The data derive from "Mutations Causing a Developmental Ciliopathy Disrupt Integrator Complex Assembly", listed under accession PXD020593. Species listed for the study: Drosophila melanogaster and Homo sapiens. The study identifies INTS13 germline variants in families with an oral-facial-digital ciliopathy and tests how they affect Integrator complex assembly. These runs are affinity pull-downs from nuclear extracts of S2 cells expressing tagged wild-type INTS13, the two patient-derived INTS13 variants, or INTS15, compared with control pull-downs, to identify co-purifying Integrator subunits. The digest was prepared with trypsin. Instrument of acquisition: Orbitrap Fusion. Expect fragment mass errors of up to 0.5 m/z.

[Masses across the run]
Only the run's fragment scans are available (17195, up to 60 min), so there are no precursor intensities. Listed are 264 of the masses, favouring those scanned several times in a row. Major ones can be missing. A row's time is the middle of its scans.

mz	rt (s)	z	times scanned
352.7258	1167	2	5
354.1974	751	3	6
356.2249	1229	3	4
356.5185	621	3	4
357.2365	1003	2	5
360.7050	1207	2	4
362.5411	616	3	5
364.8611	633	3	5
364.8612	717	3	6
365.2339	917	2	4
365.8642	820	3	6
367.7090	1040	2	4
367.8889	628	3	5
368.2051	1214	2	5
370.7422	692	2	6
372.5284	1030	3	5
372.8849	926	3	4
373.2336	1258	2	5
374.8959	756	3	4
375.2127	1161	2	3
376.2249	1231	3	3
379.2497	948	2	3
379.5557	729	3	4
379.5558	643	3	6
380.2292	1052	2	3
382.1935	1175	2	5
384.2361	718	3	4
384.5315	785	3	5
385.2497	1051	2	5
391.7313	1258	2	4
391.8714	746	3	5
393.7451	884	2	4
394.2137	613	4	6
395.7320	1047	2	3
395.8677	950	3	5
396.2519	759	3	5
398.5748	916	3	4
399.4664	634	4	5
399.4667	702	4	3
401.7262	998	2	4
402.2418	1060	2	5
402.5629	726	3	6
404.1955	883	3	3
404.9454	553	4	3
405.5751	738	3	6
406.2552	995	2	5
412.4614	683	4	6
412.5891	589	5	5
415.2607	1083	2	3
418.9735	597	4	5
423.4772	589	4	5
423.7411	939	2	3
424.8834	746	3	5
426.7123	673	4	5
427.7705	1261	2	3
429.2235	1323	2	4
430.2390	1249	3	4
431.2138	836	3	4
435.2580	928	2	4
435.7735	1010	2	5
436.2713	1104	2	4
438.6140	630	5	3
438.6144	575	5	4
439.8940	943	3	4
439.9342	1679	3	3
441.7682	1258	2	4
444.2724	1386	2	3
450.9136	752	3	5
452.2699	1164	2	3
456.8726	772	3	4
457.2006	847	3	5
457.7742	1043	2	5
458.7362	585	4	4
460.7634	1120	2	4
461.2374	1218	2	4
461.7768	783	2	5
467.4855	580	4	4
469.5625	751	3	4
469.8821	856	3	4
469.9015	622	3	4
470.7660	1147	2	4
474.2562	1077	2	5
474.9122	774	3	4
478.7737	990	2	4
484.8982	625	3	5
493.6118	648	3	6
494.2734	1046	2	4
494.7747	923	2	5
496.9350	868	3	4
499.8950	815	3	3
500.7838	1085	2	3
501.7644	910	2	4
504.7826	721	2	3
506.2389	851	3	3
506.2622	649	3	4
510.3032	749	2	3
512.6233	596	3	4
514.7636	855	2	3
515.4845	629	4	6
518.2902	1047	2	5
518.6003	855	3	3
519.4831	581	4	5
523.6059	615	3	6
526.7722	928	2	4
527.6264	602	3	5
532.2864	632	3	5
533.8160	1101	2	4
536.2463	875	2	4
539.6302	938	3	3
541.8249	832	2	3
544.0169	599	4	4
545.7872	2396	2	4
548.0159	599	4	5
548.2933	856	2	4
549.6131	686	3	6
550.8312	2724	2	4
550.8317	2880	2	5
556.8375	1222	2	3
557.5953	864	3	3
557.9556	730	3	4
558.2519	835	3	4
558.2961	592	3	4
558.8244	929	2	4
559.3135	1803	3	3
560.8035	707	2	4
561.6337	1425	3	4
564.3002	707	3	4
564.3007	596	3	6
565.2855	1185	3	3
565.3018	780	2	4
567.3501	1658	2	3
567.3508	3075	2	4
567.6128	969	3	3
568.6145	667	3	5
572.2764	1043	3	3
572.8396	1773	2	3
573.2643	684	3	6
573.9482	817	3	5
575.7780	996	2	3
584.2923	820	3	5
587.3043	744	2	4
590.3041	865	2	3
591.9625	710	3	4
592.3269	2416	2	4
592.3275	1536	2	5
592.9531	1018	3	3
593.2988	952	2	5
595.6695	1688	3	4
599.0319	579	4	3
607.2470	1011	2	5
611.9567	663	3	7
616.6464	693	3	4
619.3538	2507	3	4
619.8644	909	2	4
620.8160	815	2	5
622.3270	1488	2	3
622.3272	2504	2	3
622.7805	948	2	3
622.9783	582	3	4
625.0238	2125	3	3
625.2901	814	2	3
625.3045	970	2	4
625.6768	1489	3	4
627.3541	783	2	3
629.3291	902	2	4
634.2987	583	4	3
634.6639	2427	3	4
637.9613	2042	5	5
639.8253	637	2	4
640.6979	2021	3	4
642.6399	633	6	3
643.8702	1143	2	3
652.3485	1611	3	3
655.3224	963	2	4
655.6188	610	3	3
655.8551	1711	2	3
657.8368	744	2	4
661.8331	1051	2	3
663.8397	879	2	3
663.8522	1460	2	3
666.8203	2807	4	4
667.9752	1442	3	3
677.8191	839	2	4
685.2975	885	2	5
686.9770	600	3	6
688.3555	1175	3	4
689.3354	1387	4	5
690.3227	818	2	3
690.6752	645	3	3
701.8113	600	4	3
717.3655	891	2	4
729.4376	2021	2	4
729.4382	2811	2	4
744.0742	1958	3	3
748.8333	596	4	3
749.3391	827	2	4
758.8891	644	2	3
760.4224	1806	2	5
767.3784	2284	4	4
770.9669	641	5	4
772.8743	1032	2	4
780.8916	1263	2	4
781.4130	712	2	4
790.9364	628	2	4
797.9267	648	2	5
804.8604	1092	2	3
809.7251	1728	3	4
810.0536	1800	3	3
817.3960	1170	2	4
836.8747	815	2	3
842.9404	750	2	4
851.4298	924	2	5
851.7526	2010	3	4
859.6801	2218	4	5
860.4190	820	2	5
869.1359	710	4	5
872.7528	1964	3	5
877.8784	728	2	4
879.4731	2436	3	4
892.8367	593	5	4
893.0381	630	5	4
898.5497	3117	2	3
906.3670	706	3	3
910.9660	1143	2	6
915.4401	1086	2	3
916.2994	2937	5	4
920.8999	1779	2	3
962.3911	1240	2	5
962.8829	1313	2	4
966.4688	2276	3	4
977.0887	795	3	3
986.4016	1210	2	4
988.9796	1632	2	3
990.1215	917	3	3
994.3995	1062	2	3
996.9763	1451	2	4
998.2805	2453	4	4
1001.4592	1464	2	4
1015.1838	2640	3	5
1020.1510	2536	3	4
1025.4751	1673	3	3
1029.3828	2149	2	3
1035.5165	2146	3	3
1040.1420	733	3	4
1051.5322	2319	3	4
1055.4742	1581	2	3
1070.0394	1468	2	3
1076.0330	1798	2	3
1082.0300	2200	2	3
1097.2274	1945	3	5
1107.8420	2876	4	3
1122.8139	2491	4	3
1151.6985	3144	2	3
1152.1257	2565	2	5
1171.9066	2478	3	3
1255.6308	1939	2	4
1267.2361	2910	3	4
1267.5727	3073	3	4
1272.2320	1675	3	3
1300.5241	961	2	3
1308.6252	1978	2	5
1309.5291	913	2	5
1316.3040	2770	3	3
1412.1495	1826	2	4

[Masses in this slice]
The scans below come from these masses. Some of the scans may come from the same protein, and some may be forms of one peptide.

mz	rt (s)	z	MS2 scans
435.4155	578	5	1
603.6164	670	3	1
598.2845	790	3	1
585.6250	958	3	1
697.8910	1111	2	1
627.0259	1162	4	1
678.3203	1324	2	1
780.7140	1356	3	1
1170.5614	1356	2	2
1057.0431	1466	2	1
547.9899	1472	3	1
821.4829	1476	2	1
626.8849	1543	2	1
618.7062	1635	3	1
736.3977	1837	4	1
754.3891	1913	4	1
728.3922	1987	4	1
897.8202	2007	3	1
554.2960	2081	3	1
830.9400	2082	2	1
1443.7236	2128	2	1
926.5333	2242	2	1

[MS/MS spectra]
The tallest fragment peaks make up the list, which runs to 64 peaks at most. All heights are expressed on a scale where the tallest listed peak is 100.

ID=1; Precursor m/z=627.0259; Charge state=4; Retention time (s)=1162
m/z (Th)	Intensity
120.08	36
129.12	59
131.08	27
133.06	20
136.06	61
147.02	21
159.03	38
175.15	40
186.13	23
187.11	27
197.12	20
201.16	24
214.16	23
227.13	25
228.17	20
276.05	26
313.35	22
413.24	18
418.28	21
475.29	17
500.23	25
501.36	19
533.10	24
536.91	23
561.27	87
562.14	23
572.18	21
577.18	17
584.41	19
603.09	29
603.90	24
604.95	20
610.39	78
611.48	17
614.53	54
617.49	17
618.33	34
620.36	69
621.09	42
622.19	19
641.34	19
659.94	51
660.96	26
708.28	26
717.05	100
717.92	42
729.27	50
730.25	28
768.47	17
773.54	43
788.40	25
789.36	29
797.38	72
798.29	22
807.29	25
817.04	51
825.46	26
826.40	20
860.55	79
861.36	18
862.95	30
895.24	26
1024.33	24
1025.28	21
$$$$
Fragment ions: 175.15 -> y1 +R, 413.24 -> y3 +TH, 500.23 -> y4 +S, 807.29 -> y7 +GHI, 659.94 -> y11^2+, 797.38 -> y13^2+ +C(+57.02)D, 862.95 -> y14^2+ +M, 895.24 -> b7-17, 214.16 -> a2, 717.05 -> y17^3+ or y12^2+, 120.08 -> Imm-F, 136.06 -> Imm-Y
Call: QLDYC(+57.02)TMC(+57.02)DLNFHGHISTHR, probable, 90%
From: Zinc finger protein on ecdysone puffs (Pep, P41073)

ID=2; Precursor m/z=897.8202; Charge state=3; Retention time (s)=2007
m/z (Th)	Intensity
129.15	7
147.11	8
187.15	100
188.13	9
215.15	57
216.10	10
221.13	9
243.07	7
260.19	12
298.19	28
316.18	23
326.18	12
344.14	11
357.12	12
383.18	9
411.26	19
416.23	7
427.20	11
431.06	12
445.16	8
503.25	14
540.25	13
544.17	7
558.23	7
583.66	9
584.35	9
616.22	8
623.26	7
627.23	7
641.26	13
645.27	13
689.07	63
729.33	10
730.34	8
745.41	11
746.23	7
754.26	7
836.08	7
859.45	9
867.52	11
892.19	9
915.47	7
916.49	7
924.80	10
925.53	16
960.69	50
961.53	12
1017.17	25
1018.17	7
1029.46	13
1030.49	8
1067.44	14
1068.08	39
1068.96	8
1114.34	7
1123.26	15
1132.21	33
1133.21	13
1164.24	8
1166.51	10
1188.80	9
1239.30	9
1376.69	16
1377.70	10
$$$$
Fragment ions: 147.11 -> y1 +K, 260.19 -> y2 +L, 503.25 -> y4 +NE, 616.22 -> y5 +I, 729.33 -> y6 +L, 915.47 -> y8 +SV, 1166.51 -> y10 +HN, 1376.69 -> y12 +PI, 689.07 -> y12^2+, 745.41 -> y13^2+ +I, 867.52 -> y15^2+ +DE, 924.80 -> y16^2+ +D, 960.69 -> y17^2+ +A, 1017.17 -> y18^2+ +L, 1067.44 -> y19^2+ +T, 1132.21 -> y20^2+ +E, 1188.80 -> y21^2+ +L, 1239.30 -> y22^2+ +T, 215.15 -> b2 +TL, 316.18 -> b3 +T, 558.23 -> b5 +LE, 129.15 -> y1-18, 1123.26 -> y20-18^2+, 298.19 -> b3-18, 411.26 -> b4-18, 540.25 -> b5-18, 187.15 -> a2, 1029.46 -> y9 or b19-18^2+, 892.19 -> parent-18^3+, 1377.70 -> y12 isotope
Call: TLTLETLADDEIPIHNSVLINELK, confident, 99%
From: Probable cleavage and polyadenylation specificity factor subunit 2 (Cpsf100, Q9V3D6)

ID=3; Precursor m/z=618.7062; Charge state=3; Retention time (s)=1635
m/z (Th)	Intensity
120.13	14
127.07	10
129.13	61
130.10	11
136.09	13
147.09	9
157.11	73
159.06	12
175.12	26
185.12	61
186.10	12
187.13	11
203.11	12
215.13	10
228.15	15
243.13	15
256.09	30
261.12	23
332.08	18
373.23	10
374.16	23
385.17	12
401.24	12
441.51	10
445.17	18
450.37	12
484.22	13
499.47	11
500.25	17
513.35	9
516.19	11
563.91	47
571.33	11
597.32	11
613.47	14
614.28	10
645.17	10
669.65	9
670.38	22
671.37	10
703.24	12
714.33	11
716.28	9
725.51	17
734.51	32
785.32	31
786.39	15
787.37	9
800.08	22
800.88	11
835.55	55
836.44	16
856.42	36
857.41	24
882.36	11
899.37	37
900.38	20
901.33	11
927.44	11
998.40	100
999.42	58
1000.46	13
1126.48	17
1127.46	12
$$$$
Fragment ions: 147.09 -> y1 +K, 373.23 -> y3 +IL, 571.33 -> y5 +VV, 670.38 -> y6 +V, 856.42 -> y8 +AD, 513.35 -> b5, 899.37 -> b9, 450.37 -> b9^2+, 998.40 -> b10 +V, 785.32 -> b8 or y7, 857.41 -> y8 isotope, 900.38 -> b9 isotope, 999.42 -> b10 isotope
Call: KGTILTGNNVADVVVILK, confident, 99%
From: Interleukin enhancer-binding factor 2 homolog (CG5641, Q9VG73)

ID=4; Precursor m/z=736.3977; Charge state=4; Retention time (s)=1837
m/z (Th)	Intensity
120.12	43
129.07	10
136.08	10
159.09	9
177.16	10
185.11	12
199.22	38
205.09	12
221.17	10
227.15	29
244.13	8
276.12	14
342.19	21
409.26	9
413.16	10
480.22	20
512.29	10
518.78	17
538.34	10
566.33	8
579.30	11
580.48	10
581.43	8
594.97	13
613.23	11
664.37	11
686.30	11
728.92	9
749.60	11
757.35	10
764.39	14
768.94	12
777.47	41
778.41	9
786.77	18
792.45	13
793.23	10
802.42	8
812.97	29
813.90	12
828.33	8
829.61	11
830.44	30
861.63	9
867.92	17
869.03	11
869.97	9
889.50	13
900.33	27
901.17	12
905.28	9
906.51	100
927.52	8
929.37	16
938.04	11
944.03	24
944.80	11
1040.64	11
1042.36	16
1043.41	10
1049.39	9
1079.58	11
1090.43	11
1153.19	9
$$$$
Fragment ions: 409.26 -> y3 +FSR, 480.22 -> y4 +A, 579.30 -> y5 +V, 764.39 -> y7 +NA, 1049.39 -> y10 +DAV, 906.51 -> y25^3+, 944.03 -> y26^3+ +L, 227.15 -> b2 +IL, 342.19 -> b3 +D, 828.33 -> b15^2+, 1040.64 -> b19^2+, 1090.43 -> b20^2+ +V, 244.13 -> y2-18, 199.22 -> a2, 749.60 -> b13^2+ or y21^3+, 830.44 -> y16^2+ or y23^3+, 120.12 -> Imm-F, 136.08 -> Imm-Y
Call: ILDLLEGRPIYTLTGHTDAVNAVAFSR, confident, 99%
From: POC1 centriolar protein homolog (Poc1, Q9VU65)

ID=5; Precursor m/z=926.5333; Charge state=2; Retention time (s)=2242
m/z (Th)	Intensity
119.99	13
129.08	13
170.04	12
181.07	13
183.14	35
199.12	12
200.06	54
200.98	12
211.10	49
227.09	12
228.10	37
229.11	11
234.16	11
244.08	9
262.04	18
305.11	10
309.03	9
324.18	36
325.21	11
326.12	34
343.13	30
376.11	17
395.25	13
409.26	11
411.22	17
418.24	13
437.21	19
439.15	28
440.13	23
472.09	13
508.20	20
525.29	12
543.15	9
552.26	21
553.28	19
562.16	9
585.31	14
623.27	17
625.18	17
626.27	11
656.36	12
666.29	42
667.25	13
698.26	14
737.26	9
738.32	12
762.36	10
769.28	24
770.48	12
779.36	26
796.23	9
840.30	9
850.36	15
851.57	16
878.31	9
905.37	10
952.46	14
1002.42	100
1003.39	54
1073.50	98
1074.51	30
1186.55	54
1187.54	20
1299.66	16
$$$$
Fragment ions: 234.16 -> y2 +SK, 305.11 -> y3 +A, 418.24 -> y4 +L, 905.37 -> y8, 1002.42 -> y9 +P, 1073.50 -> y10 +A, 1186.55 -> y11 +L, 1299.66 -> y12 +L, 228.10 -> b2 +NI, 343.13 -> b3 +D, 440.13 -> b4 +P, 666.29 -> b6 +LL, 779.36 -> b7 +L, 850.36 -> b8 +A, 129.08 -> y1-18, 211.10 -> b2-17, 326.12 -> b3-17, 762.36 -> b7-17, 200.06 -> a2, 525.29 -> a5, 667.25 -> b6 isotope, 1003.39 -> y9 isotope, 1074.51 -> y10 isotope, 1187.54 -> y11 isotope
Call: NIDPLLLAPTC(+57.02)ILLASK, confident, 99%
From: Cyclin-C (CycC, P25008)

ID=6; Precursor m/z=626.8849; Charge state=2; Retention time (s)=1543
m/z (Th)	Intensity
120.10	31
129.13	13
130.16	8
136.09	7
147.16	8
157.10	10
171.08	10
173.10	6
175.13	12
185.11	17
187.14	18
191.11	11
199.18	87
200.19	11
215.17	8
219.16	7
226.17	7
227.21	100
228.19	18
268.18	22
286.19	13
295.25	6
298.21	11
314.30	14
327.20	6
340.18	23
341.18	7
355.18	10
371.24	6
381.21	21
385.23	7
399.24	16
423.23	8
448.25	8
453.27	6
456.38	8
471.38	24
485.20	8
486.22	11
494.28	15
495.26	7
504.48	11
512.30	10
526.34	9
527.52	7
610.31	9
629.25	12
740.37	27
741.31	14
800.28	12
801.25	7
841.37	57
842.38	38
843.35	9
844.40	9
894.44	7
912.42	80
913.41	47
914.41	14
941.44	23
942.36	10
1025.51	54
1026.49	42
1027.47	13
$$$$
Fragment ions: 175.13 -> y1 +R, 741.31 -> y6, 371.24 -> y6^2+, 842.38 -> y7 +T, 913.41 -> y8 +A, 1026.49 -> y9 +I, 227.21 -> b2 +IL, 340.18 -> b3 +I, 512.30 -> b5 +AT, 157.10 -> y1-18, 385.23 -> y3-17, 448.25 -> y8-18^2+, 494.28 -> b5-18, 199.18 -> a2, 843.35 -> y7 isotope, 914.41 -> y8 isotope, 1027.47 -> y9 isotope
Call: ILIATLPQ(+0.98)NLR, likely, 65%; ILIATLPQN(+0.98)LR, unlikely, 20%
The site of the modification is ambiguous.
From: Interleukin enhancer-binding factor 2 homolog (CG5641, Q9VG73)

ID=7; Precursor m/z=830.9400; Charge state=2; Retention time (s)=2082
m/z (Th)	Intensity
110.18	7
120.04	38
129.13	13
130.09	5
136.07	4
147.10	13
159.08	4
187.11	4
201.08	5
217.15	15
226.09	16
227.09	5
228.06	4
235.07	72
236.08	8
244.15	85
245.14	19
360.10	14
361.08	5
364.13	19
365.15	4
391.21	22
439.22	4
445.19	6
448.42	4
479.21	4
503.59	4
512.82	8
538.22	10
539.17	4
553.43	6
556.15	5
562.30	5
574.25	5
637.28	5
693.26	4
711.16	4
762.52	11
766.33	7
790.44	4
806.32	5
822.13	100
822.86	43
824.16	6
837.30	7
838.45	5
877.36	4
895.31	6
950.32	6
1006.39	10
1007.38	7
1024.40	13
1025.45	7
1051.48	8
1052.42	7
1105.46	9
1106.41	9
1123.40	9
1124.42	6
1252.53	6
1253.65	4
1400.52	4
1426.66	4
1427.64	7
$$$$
Fragment ions: 147.10 -> y1 +K, 244.15 -> y2 +P, 391.21 -> y3 +F, 538.22 -> y4 +F, 637.28 -> y5 +V, 766.33 -> y6 +E, 837.30 -> y7 +A, 1051.48 -> y9 +TL, 1426.66 -> y12 +FDL, 762.52 -> y13^2+ +P, 235.07 -> b2 +HP, 711.16 -> b6, 895.31 -> b8 +LA, 1024.40 -> b9 +E, 512.82 -> b9^2+, 1123.40 -> b10 +V, 129.13 -> y1-18, 226.09 -> y2-18, 217.15 -> b2-18, 364.13 -> b3-18, 479.21 -> b4-18, 693.26 -> b6-18, 806.32 -> b7-18, 877.36 -> b8-18, 1006.39 -> b9-18, 1105.46 -> b10-18, 1252.53 -> b11-18, 822.13 -> parent-18^2+, 822.86 -> parent-17^2+, 120.04 -> Imm-F, 539.17 -> y4 isotope, 838.45 -> y7 isotope, 1007.38 -> b9-18 isotope, 1025.45 -> b9 isotope, 1052.42 -> y9 isotope, 1124.42 -> b10 isotope, 1253.65 -> b11-18 isotope
Call: HPFDLTLAEVFFPK, confident, 99%
From: Interleukin enhancer-binding factor 2 homolog (CG5641, Q9VG73)

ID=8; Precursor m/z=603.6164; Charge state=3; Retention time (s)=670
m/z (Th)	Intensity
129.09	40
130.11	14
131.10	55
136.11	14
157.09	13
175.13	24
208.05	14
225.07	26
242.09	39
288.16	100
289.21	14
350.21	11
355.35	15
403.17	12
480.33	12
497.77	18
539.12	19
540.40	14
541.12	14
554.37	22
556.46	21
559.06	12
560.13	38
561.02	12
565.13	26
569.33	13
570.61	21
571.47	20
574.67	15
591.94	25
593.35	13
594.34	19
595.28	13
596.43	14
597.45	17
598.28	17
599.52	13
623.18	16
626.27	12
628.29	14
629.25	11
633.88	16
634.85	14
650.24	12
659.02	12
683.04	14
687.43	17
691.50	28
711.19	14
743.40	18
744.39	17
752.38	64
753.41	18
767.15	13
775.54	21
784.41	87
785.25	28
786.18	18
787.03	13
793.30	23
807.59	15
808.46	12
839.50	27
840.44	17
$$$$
Fragment ions: 175.13 -> y1 +R, 288.16 -> y2 +L, 403.17 -> y3 +D, 540.40 -> y4 +H, 687.43 -> y5 +M(+15.99), 497.77 -> y8^2+ +HAV, 633.88 -> y11^2+ +ASN, 691.50 -> y12^2+ +D, 784.41 -> y14^2+ +GE, 242.09 -> b2 +LQ, 157.09 -> y1-18, 225.07 -> b2-17, 752.38 -> b14-18^2+
Call: LQGEDASNHAVM(+15.99)HDLR, confident, 99%
From: Nuclear nucleic acid-binding protein C1D (Rrp47, Q9VXL4)

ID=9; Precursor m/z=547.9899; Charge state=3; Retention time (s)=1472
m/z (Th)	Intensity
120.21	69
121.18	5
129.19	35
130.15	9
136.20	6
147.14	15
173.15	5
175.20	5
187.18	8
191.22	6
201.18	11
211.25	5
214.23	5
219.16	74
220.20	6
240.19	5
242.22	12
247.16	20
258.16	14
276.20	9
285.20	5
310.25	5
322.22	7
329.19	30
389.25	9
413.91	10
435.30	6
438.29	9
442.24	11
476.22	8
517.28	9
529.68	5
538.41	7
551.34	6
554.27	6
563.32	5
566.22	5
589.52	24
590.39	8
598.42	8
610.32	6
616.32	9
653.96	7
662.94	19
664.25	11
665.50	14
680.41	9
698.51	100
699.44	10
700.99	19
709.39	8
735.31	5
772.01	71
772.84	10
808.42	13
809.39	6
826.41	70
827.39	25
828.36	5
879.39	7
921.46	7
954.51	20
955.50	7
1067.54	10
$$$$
Fragment ions: 147.14 -> y1 +K, 276.20 -> y2 +E, 389.25 -> y3 +L, 517.28 -> y4 +Q, 616.32 -> y5 +V, 826.41 -> y7 +PL, 413.91 -> y7^2+, 954.51 -> y8 +K, 1067.54 -> y9 +L, 598.42 -> y10^2+ +Q, 662.94 -> y11^2+ +E, 442.24 -> y11^3+, 698.51 -> y12^2+ +A, 772.01 -> y13^2+ +F, 247.16 -> b2 +VF, 563.32 -> b10^2+, 129.19 -> y1-18, 258.16 -> y2-18, 808.42 -> y7-18, 589.52 -> y10-18^2+, 653.96 -> y11-18^2+, 554.27 -> b10-18^2+, 219.16 -> a2, 120.21 -> Imm-F, 809.39 -> y7-18 isotope, 827.39 -> y7 isotope, 955.50 -> y8 isotope
Call: VFAEQLKPLVQLEK, confident, 99%
From: Mediator of RNA polymerase II transcription subunit 18 (MED18, Q9XZT1)

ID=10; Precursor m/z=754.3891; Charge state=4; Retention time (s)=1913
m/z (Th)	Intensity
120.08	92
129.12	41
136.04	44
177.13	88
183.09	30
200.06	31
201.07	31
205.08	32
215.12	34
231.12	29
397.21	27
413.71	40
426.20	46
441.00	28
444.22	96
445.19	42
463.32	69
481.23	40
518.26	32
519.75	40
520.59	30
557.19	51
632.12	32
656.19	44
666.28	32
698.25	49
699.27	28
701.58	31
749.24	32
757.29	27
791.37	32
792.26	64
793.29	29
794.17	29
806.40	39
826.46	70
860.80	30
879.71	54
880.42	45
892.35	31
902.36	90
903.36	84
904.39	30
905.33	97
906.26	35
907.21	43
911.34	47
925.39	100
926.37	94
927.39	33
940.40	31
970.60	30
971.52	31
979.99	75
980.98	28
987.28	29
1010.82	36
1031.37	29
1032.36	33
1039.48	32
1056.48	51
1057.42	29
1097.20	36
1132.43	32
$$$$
Fragment ions: 518.26 -> y4, 632.12 -> y5 +N, 792.26 -> y6 +C(+57.02), 905.33 -> y7 +I, 979.99 -> y17^2+, 200.06 -> b2 +KA, 826.46 -> b8, 413.71 -> b8^2+, 925.39 -> b9 +V, 463.32 -> b9^2+, 1056.48 -> b10 +M, 183.09 -> b2-17, 793.29 -> y6 isotope, 906.26 -> y7 isotope, 1057.42 -> b10 isotope
Call: KATLQIGNVMPLSQMPEGTIIC(+57.02)NLEEK, probable, 90%
From: Large ribosomal subunit protein uL2 (RpL8, Q9V3G1)

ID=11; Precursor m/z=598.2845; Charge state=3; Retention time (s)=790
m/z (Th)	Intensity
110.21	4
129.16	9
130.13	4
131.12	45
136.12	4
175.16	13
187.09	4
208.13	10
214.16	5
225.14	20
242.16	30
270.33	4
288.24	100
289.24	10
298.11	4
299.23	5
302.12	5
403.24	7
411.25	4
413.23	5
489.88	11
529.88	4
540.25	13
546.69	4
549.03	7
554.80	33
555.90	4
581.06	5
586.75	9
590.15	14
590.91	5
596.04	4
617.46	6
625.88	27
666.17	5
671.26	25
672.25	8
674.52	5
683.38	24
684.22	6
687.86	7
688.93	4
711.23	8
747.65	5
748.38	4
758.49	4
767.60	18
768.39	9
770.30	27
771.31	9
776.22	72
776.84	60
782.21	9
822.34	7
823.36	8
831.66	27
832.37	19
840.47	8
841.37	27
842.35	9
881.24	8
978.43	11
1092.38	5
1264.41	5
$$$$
Against scan 8, the neutral mass is about 16.00 Da lighter. The peaks in common include scan 8's b2, y1, y2, y3 and y4. Shifted by that mass, divided by the ion's charge: that scan's y5 to 671.26, y8^2+ to 489.88, y11^2+ to 625.88, y12^2+ to 683.38, y14^2+ to 776.22.
Fragment ions: 175.16 -> y1 +R, 288.24 -> y2 +L, 403.24 -> y3 +D, 540.25 -> y4 +H, 671.26 -> y5 +M, 770.30 -> y6 +V, 841.37 -> y7 +A, 978.43 -> y8 +H, 489.88 -> y8^2+, 1092.38 -> y9 +N, 546.69 -> y9^2+, 590.15 -> y10^2+ +S, 625.88 -> y11^2+ +A, 683.38 -> y12^2+ +D, 747.65 -> y13^2+ +E, 776.22 -> y14^2+ +G, 840.47 -> y15^2+ +Q, 242.16 -> b2 +LQ, 299.23 -> b3 +G, 823.36 -> y7-18, 554.80 -> y15-18^3+, 225.14 -> b2-17, 214.16 -> a2, 672.25 -> y5 isotope, 771.31 -> y6 isotope, 842.35 -> y7 isotope
Call: LQGEDASNHAVMHDLR, confident, 99%
From: Nuclear nucleic acid-binding protein C1D (Rrp47, Q9VXL4)

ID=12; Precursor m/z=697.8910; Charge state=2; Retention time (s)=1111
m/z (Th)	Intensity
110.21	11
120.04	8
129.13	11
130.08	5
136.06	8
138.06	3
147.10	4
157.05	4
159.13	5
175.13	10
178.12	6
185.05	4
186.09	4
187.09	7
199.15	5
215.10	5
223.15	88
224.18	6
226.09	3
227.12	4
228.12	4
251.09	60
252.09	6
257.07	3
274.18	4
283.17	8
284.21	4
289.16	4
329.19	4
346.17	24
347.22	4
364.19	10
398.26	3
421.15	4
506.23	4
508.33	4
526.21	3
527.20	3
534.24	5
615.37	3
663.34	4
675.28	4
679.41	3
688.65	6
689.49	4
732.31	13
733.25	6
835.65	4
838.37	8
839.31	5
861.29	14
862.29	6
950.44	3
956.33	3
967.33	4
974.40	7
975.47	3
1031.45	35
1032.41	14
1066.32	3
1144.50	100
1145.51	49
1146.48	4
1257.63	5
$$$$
Fragment ions: 175.13 -> y1 +R, 274.18 -> y2 +V, 675.28 -> y6, 732.31 -> y7 +G, 861.29 -> y8 +E, 974.40 -> y9 +L, 1031.45 -> y10 +G, 1144.50 -> y11 +L, 1257.63 -> y12 +I, 251.09 -> b2 +HI, 364.19 -> b3 +L, 421.15 -> b4 +G, 534.24 -> b5 +L, 663.34 -> b6 +E, 157.05 -> y1-18, 257.07 -> y2-17, 956.33 -> y9-18, 346.17 -> b3-18, 223.15 -> a2, 506.23 -> a5, 733.25 -> y7 isotope, 862.29 -> y8 isotope, 975.47 -> y9 isotope, 1032.41 -> y10 isotope, 1145.51 -> y11 isotope
Call: HILGLEGNTSVVR, confident, 99%
From: Interleukin enhancer-binding factor 2 homolog (CG5641, Q9VG73)

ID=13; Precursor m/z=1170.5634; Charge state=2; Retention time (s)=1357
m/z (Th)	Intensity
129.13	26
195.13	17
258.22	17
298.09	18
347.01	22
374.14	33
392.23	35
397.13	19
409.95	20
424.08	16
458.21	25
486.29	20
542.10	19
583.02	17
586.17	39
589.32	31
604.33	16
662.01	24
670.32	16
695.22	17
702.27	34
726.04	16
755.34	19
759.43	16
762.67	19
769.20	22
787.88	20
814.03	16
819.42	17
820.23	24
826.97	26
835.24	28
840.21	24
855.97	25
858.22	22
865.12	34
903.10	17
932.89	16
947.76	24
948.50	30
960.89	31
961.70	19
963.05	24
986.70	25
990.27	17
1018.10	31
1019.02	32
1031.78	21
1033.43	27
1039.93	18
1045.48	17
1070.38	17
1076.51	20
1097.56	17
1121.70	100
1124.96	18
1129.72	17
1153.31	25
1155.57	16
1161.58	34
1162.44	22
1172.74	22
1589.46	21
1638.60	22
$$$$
Fragment ions: 392.23 -> y3 +C(+57.02)GR, 986.70 -> y8, 1638.60 -> y14, 820.23 -> y14^2+, 258.22 -> b2 +KE, 702.27 -> b6, 374.14 -> y3-18, 1161.58 -> parent-18^2+
Call: KELFIAPEGMHTGQFVYC(+57.02)GR, possible, 60%
From: Large ribosomal subunit protein uL2 (RpL8, Q9V3G1), if the peptide is right

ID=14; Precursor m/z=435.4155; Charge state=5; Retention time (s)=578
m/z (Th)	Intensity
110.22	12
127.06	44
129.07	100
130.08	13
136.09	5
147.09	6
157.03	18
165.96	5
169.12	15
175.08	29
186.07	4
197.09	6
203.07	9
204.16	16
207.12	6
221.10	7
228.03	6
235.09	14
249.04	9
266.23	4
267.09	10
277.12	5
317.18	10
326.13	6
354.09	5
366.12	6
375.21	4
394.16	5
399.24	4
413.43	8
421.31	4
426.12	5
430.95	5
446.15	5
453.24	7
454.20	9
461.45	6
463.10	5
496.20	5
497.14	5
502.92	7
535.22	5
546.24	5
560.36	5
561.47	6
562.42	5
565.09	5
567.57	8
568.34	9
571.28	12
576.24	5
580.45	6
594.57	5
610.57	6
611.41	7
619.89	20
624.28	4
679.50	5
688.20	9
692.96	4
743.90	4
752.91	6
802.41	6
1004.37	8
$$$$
Fragment ions: 147.09 -> y1 +K, 204.16 -> y2 +G, 317.18 -> y3 +I, 454.20 -> y4 +H, 1004.37 -> y10, 571.28 -> y11^2+ +H, 688.20 -> y13^2+ +HP, 752.91 -> y14^2+ +E, 802.41 -> y15^2+ +V, 157.03 -> b2 +GV, 228.03 -> b3 +A, 186.07 -> y2-18, 129.07 -> a2 or y1-18, 619.89 -> y12^2+ or b18^3+
Call: GVAMNPVEHPHGGGNHQHIGK, confident, 99%
From: Large ribosomal subunit protein uL2 (RpL8, Q9V3G1)

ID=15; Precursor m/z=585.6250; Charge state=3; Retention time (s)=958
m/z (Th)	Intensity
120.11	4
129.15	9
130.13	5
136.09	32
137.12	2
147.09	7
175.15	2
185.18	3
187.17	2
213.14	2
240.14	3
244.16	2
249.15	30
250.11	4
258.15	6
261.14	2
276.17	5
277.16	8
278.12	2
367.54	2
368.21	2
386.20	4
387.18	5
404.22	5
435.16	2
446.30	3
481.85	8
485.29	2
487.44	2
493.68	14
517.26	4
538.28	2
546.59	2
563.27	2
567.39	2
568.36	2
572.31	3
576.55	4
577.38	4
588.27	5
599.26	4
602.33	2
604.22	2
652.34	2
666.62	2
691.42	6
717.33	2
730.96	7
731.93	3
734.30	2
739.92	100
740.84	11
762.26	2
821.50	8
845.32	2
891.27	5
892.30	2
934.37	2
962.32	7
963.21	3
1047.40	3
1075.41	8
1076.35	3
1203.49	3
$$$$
Fragment ions: 147.09 -> y1 +K, 276.17 -> y2 +E, 404.22 -> y3 +Q, 517.26 -> y4 +I, 588.27 -> y5 +A, 717.33 -> y6 +E, 691.42 -> y11^2+, 739.92 -> y12^2+ +P, 493.68 -> y12^3+, 821.50 -> y13^2+ +Y, 277.16 -> b2 +IY, 129.15 -> y1-18, 258.15 -> y2-18, 386.20 -> y3-18, 387.18 -> y3-17, 599.26 -> b5-18, 249.15 -> a2, 136.09 -> Imm-Y
Call: IYPSREEYEAIQEK, confident, 99%
From: E3 ubiquitin-protein ligase RING1 (Sce, Q9VB08)

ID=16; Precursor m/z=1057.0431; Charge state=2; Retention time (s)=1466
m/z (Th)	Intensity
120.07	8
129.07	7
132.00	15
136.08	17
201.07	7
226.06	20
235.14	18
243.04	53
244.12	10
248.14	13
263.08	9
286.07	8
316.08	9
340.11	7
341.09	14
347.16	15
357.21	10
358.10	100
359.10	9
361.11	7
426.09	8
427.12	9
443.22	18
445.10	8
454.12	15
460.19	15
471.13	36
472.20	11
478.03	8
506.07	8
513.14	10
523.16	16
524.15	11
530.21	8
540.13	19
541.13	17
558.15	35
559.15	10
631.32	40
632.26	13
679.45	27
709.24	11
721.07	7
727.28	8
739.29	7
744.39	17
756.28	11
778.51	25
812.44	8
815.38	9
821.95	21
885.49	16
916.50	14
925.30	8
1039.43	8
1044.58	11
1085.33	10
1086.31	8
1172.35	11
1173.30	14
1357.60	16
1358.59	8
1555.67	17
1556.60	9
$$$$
Fragment ions: 248.14 -> y2 +TK, 347.16 -> y3 +V, 460.19 -> y4 +L, 631.32 -> y6 +GN, 744.39 -> y7 +I, 815.38 -> y8 +A, 916.50 -> y9 +T, 1044.58 -> y10 +Q, 1357.60 -> y13 +PSE, 679.45 -> y13^2+, 1555.67 -> y15 +PT, 778.51 -> y15^2+, 821.95 -> y16^2+ +S, 243.04 -> b2 +NQ, 358.10 -> b3 +D, 471.13 -> b4 +L, 558.15 -> b5 +S, 756.28 -> b7 +PT, 129.07 -> y1-18, 727.28 -> y7-17, 721.07 -> y14-18^2+, 226.06 -> b2-17, 340.11 -> b3-18, 341.09 -> b3-17, 454.12 -> b4-17, 540.13 -> b5-18, 739.29 -> b7-17, 530.21 -> a5, 443.22 -> y4-17 or a4, 359.10 -> b3 isotope, 472.20 -> b4 isotope, 559.15 -> b5 isotope, 632.26 -> y6 isotope, 1358.59 -> y13 isotope, 1556.60 -> y15 isotope
Call: NQDLSPTPSEQTAIGNLVTK, confident, 99%
From: Interleukin enhancer-binding factor 2 homolog (CG5641, Q9VG73)

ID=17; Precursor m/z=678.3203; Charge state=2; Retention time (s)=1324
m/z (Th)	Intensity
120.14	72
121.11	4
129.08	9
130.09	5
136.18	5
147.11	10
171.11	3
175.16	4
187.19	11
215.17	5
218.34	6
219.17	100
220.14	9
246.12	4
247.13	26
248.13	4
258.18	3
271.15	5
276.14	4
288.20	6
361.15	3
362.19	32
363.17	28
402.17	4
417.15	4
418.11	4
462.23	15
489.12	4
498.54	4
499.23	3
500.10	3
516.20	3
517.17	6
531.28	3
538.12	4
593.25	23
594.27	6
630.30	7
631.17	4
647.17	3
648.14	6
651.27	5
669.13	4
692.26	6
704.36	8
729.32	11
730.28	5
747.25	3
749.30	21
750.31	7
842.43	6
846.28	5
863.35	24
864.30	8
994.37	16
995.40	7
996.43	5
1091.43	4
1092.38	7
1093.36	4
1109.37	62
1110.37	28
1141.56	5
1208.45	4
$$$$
Fragment ions: 147.11 -> y1 +K, 276.14 -> y2 +E, 363.17 -> y3 +S, 462.23 -> y4 +V, 593.25 -> y5 +M, 692.26 -> y6 +V, 749.30 -> y7 +G, 863.35 -> y8 +N, 994.37 -> y9 +M, 1109.37 -> y10 +D, 1208.45 -> y11 +V, 247.13 -> b2 +FV, 362.19 -> b3 +D, 129.08 -> y1-18, 258.18 -> y2-18, 846.28 -> y8-17, 1091.43 -> y10-18, 1092.38 -> y10-17, 647.17 -> b6-17, 219.17 -> a2, 594.27 -> y5 isotope, 750.31 -> y7 isotope, 864.30 -> y8 isotope, 995.40 -> y9 isotope, 1093.36 -> y10-17 isotope, 1110.37 -> y10 isotope
Call: FVDMNGVMVSEK, confident, 99%
From: Nuclear nucleic acid-binding protein C1D (Rrp47, Q9VXL4)

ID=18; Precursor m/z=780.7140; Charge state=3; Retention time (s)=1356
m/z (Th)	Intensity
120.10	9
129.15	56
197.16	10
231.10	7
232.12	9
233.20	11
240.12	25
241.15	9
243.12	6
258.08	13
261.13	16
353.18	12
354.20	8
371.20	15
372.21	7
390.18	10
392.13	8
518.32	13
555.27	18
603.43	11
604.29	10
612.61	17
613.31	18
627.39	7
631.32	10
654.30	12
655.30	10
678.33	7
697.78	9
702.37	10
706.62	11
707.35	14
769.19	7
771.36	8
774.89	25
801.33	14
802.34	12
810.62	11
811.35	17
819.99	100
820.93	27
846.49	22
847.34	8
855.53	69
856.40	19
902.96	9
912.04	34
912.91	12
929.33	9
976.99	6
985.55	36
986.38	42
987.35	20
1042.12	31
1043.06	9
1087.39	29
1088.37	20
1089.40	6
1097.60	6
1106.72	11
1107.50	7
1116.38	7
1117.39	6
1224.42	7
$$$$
Fragment ions: 232.12 -> y2 +GR, 392.13 -> y3 +C(+57.02), 555.27 -> y4 +Y, 654.30 -> y5 +V, 801.33 -> y6 +F, 929.33 -> y7 +Q, 986.38 -> y8 +G, 1087.39 -> y9 +T, 1224.42 -> y10 +H, 612.61 -> y10^2+, 819.99 -> y14^2+, 855.53 -> y15^2+ +A, 912.04 -> y16^2+ +I, 1042.12 -> y18^2+ +LF, 1106.72 -> y19^2+ +E, 258.08 -> b2 +KE, 371.20 -> b3 +L, 518.32 -> b4 +F, 631.32 -> b5 +I, 702.37 -> b6 +A, 627.39 -> b11^2+, 846.49 -> y15-18^2+, 902.96 -> y16-18^2+, 1097.60 -> y19-18^2+, 240.12 -> b2-18, 353.18 -> b3-18, 706.62 -> b13^2+ or y12^2+, 985.55 -> b9 or y17^2+, 774.89 -> parent-18^3+, 120.10 -> Imm-F, 987.35 -> y8 isotope, 1088.37 -> y9 isotope
Call: KELFIAPEGMHTGQFVYC(+57.02)GR, confident, 99%
From: Large ribosomal subunit protein uL2 (RpL8, Q9V3G1)

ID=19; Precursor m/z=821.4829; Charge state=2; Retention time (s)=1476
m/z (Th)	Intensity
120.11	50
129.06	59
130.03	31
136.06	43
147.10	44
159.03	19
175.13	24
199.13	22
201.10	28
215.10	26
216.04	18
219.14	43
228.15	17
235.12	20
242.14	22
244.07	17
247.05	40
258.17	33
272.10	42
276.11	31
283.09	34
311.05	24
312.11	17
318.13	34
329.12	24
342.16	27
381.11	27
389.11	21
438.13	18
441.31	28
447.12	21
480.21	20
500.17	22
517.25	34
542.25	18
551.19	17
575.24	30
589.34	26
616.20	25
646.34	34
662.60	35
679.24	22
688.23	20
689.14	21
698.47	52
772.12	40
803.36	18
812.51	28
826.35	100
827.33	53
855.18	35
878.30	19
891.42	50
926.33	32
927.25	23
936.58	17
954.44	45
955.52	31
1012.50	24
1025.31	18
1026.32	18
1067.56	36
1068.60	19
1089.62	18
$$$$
Same neutral mass as scan 9, at another charge and at about the same time. The peaks in common include scan 9's y3, y4, y5, y7, y8, y9, y12^2+ and y13^2+.
Fragment ions: 147.10 -> y1 +K, 276.11 -> y2 +E, 389.11 -> y3 +L, 517.25 -> y4 +Q, 616.20 -> y5 +V, 826.35 -> y7 +PL, 954.44 -> y8 +K, 1067.56 -> y9 +L, 698.47 -> y12^2+ +AEQ, 772.12 -> y13^2+ +F, 247.05 -> b2 +VF, 318.13 -> b3 +A, 447.12 -> b4 +E, 575.24 -> b5 +Q, 688.23 -> b6 +L, 129.06 -> y1-18, 500.17 -> y4-17, 219.14 -> a2, 812.51 -> parent-18^2+, 120.11 -> Imm-F, 827.33 -> y7 isotope, 955.52 -> y8 isotope, 1068.60 -> y9 isotope
Call: VFAEQLKPLVQLEK, confident, 99%
From: Mediator of RNA polymerase II transcription subunit 18 (MED18, Q9XZT1)

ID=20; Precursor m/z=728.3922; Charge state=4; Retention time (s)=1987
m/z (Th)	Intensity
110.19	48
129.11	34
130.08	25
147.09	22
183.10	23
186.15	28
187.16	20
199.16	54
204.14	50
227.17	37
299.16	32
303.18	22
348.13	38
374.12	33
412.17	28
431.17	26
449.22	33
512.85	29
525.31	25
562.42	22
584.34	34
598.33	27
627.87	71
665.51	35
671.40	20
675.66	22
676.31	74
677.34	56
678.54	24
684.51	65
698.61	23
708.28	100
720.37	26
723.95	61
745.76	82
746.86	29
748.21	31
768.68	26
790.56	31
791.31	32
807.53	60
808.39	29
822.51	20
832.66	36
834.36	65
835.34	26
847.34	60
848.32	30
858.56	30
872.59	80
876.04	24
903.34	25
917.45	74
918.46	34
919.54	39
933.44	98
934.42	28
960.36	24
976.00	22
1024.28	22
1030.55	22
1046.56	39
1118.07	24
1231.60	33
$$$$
Fragment ions: 147.09 -> y1 +K, 204.14 -> y2 +G, 303.18 -> y3 +V, 676.31 -> y6 +PYL, 917.45 -> y9 +GAL, 1030.55 -> y10 +L, 807.53 -> y15^2+, 876.04 -> y16^2+ +H, 919.54 -> y17^2+ +S, 976.00 -> y18^2+ +L, 1231.60 -> y23^2+, 348.13 -> b3 +(-17.03)-QVH, 449.22 -> b4 +T, 748.21 -> b7 +LDA, 847.34 -> b8 +V, 960.36 -> b9 +L, 791.31 -> b15^2+, 872.59 -> b16^2+ +Y, 627.87 -> b17^3+ +H, 665.51 -> b18^3+ +L, 684.51 -> b19^3+ +G, 708.28 -> b20^3+ +A, 832.66 -> b23^3+ +LPY, 903.34 -> b25^3+ +LV, 129.11 -> y1-18, 186.15 -> y2-18, 431.17 -> b4-18, 183.10 -> a2, 584.34 -> y16^3+ or y11^2+, 745.76 -> b21^3+ or y21^3+, 1118.07 -> b21^2+ or y21^2+, 723.95 -> parent-18^4+, 110.19 -> Imm-H, 848.32 -> b8 isotope, 918.46 -> y9 isotope
Call: (-17.03)-QVHTLDAVLLSHPDAYHLGALPYLVGK, confident, 99%
From: Probable cleavage and polyadenylation specificity factor subunit 2 (Cpsf100, Q9V3D6)

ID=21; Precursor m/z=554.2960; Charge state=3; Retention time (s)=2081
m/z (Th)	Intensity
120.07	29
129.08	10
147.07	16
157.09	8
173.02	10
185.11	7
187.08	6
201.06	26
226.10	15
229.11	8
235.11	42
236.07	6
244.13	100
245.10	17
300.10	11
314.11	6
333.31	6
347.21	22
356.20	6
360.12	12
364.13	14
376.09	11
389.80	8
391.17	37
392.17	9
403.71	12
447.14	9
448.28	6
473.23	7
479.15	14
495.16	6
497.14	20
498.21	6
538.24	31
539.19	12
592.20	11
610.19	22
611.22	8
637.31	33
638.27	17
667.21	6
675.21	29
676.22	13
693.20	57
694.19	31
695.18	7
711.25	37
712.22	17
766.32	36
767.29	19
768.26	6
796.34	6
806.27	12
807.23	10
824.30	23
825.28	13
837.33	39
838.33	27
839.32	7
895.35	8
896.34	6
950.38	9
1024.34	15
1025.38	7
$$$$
The same neutral mass as scan 7, at another charge and at about the same time. The peaks in common include that scan's b9, y1, y2, y3, y4, y5, y6 and y7.
Fragment ions: 147.07 -> y1 +K, 244.13 -> y2 +P, 391.17 -> y3 +F, 538.24 -> y4 +F, 637.31 -> y5 +V, 766.32 -> y6 +E, 837.33 -> y7 +A, 950.38 -> y8 +L, 235.11 -> b2 +HP, 497.14 -> b4 +FD, 610.19 -> b5 +L, 711.25 -> b6 +T, 356.20 -> b6^2+, 824.30 -> b7 +L, 895.35 -> b8 +A, 1024.34 -> b9 +E, 129.08 -> y1-18, 226.10 -> y2-18, 364.13 -> b3-18, 479.15 -> b4-18, 592.20 -> b5-18, 693.20 -> b6-18, 403.71 -> b7-18^2+, 120.07 -> Imm-F, 392.17 -> y3 isotope, 498.21 -> b4 isotope, 539.19 -> y4 isotope, 611.22 -> b5 isotope, 638.27 -> y5 isotope, 694.19 -> b6-18 isotope, 712.22 -> b6 isotope, 767.29 -> y6 isotope, 825.28 -> b7 isotope, 838.33 -> y7 isotope, 1025.38 -> b9 isotope
Call: HPFDLTLAEVFFPK, confident, 99%
From: Interleukin enhancer-binding factor 2 homolog (CG5641, Q9VG73)

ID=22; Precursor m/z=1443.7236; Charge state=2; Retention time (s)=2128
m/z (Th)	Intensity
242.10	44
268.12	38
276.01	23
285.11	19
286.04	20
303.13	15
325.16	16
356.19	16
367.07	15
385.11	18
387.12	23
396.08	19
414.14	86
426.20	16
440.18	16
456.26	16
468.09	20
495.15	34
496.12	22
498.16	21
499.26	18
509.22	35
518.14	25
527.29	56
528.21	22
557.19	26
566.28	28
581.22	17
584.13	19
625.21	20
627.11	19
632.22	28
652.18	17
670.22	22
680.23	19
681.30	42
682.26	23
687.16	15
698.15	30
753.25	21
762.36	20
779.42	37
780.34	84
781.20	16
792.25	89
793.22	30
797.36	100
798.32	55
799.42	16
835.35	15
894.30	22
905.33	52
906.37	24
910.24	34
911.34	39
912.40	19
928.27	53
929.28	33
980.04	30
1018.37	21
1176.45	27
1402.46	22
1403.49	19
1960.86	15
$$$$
Relative to scan 10, the neutral mass is about 128.09 Da lighter. The peaks in common include that scan's y4, y5, y6, y7 and y17^2+. Shifted by that mass: that scan's b8 to 698.15 (b7 here), b9 to 797.36 (b8 here), b10 to 928.27 (b9 here).
Fragment ions: 276.01 -> y2 +EK, 518.14 -> y4 +LE, 632.22 -> y5 +N, 792.25 -> y6 +C(+57.02), 905.33 -> y7 +I, 1018.37 -> y8 +I, 1176.45 -> y10 +GT, 1402.46 -> y12 +PE, 980.04 -> y17^2+, 286.04 -> b3 +ATL, 414.14 -> b4 +Q, 527.29 -> b5 +I, 584.13 -> b6 +G, 698.15 -> b7 +N, 797.36 -> b8 +V, 928.27 -> b9 +M, 387.12 -> y3-18, 268.12 -> b3-18, 396.08 -> b4-18, 509.22 -> b5-18, 566.28 -> b6-18, 680.23 -> b7-18, 681.30 -> b7-17, 779.42 -> b8-18, 780.34 -> b8-17, 911.34 -> b9-17, 670.22 -> a7, 528.21 -> b5 isotope, 682.26 -> b7-17 isotope, 781.20 -> b8-17 isotope, 793.22 -> y6 isotope, 798.32 -> b8 isotope, 906.37 -> y7 isotope, 912.40 -> b9-17 isotope, 929.28 -> b9 isotope, 1403.49 -> y12 isotope
Call: ATLQIGNVMPLSQMPEGTIIC(+57.02)NLEEK, confident, 99%
From: Large ribosomal subunit protein uL2 (RpL8, Q9V3G1)

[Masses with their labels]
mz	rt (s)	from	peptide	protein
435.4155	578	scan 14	GVAMNPVEHPHGGGNHQHIGK	RpL8
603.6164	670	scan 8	LQGEDASNHAVM(+15.99)HDLR	Rrp47
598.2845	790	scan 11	LQGEDASNHAVMHDLR	Rrp47
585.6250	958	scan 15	IYPSREEYEAIQEK	Sce
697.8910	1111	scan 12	HILGLEGNTSVVR	CG5641
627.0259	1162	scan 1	QLDYC(+57.02)TMC(+57.02)DLNFHGHISTHR	Pep
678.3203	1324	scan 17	FVDMNGVMVSEK	Rrp47
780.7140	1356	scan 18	KELFIAPEGMHTGQFVYC(+57.02)GR	RpL8
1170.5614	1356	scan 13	KELFIAPEGMHTGQFVYC(+57.02)GR (uncertain)	RpL8, if the peptide is right
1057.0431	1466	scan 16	NQDLSPTPSEQTAIGNLVTK	CG5641
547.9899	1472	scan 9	VFAEQLKPLVQLEK	MED18
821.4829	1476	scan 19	VFAEQLKPLVQLEK	MED18
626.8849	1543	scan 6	ILIATLPQ(+0.98)NLR (site uncertain)	CG5641
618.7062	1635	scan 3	KGTILTGNNVADVVVILK	CG5641
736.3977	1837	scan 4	ILDLLEGRPIYTLTGHTDAVNAVAFSR	Poc1
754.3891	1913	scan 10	KATLQIGNVMPLSQMPEGTIIC(+57.02)NLEEK	RpL8
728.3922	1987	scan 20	(-17.03)-QVHTLDAVLLSHPDAYHLGALPYLVGK	Cpsf100
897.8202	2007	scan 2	TLTLETLADDEIPIHNSVLINELK	Cpsf100
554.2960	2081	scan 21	HPFDLTLAEVFFPK	CG5641
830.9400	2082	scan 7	HPFDLTLAEVFFPK	CG5641
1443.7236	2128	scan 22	ATLQIGNVMPLSQMPEGTIIC(+57.02)NLEEK	RpL8
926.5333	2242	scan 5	NIDPLLLAPTC(+57.02)ILLASK	CycC

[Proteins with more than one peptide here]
- Scans 2 and 20: 2 peptides of Probable cleavage and polyadenylation specificity factor subunit 2 (Cpsf100, Q9V3D6). These scans cover residues 51-77 and 670-693 of its 756 residues.
- Scans 3, 6, 7, 12, 16 and 21: 5 peptides of Interleukin enhancer-binding factor 2 homolog (CG5641, Q9VG73). These scans cover residues 28-41, 61-80, 111-128, 182-192 and 335-347 of its 396 residues.
- Scans 8, 11 and 17: 2 peptides of Nuclear nucleic acid-binding protein C1D (Rrp47, Q9VXL4). These scans cover residues 84-99 and 137-148 of its 159 residues.
- Scans 10, 14, 18 and 22: 4 peptides of Large ribosomal subunit protein uL2 (RpL8, Q9V3G1). These scans cover residues 73-119 and 201-221 of its 256 residues. Scan 13 may belong here too.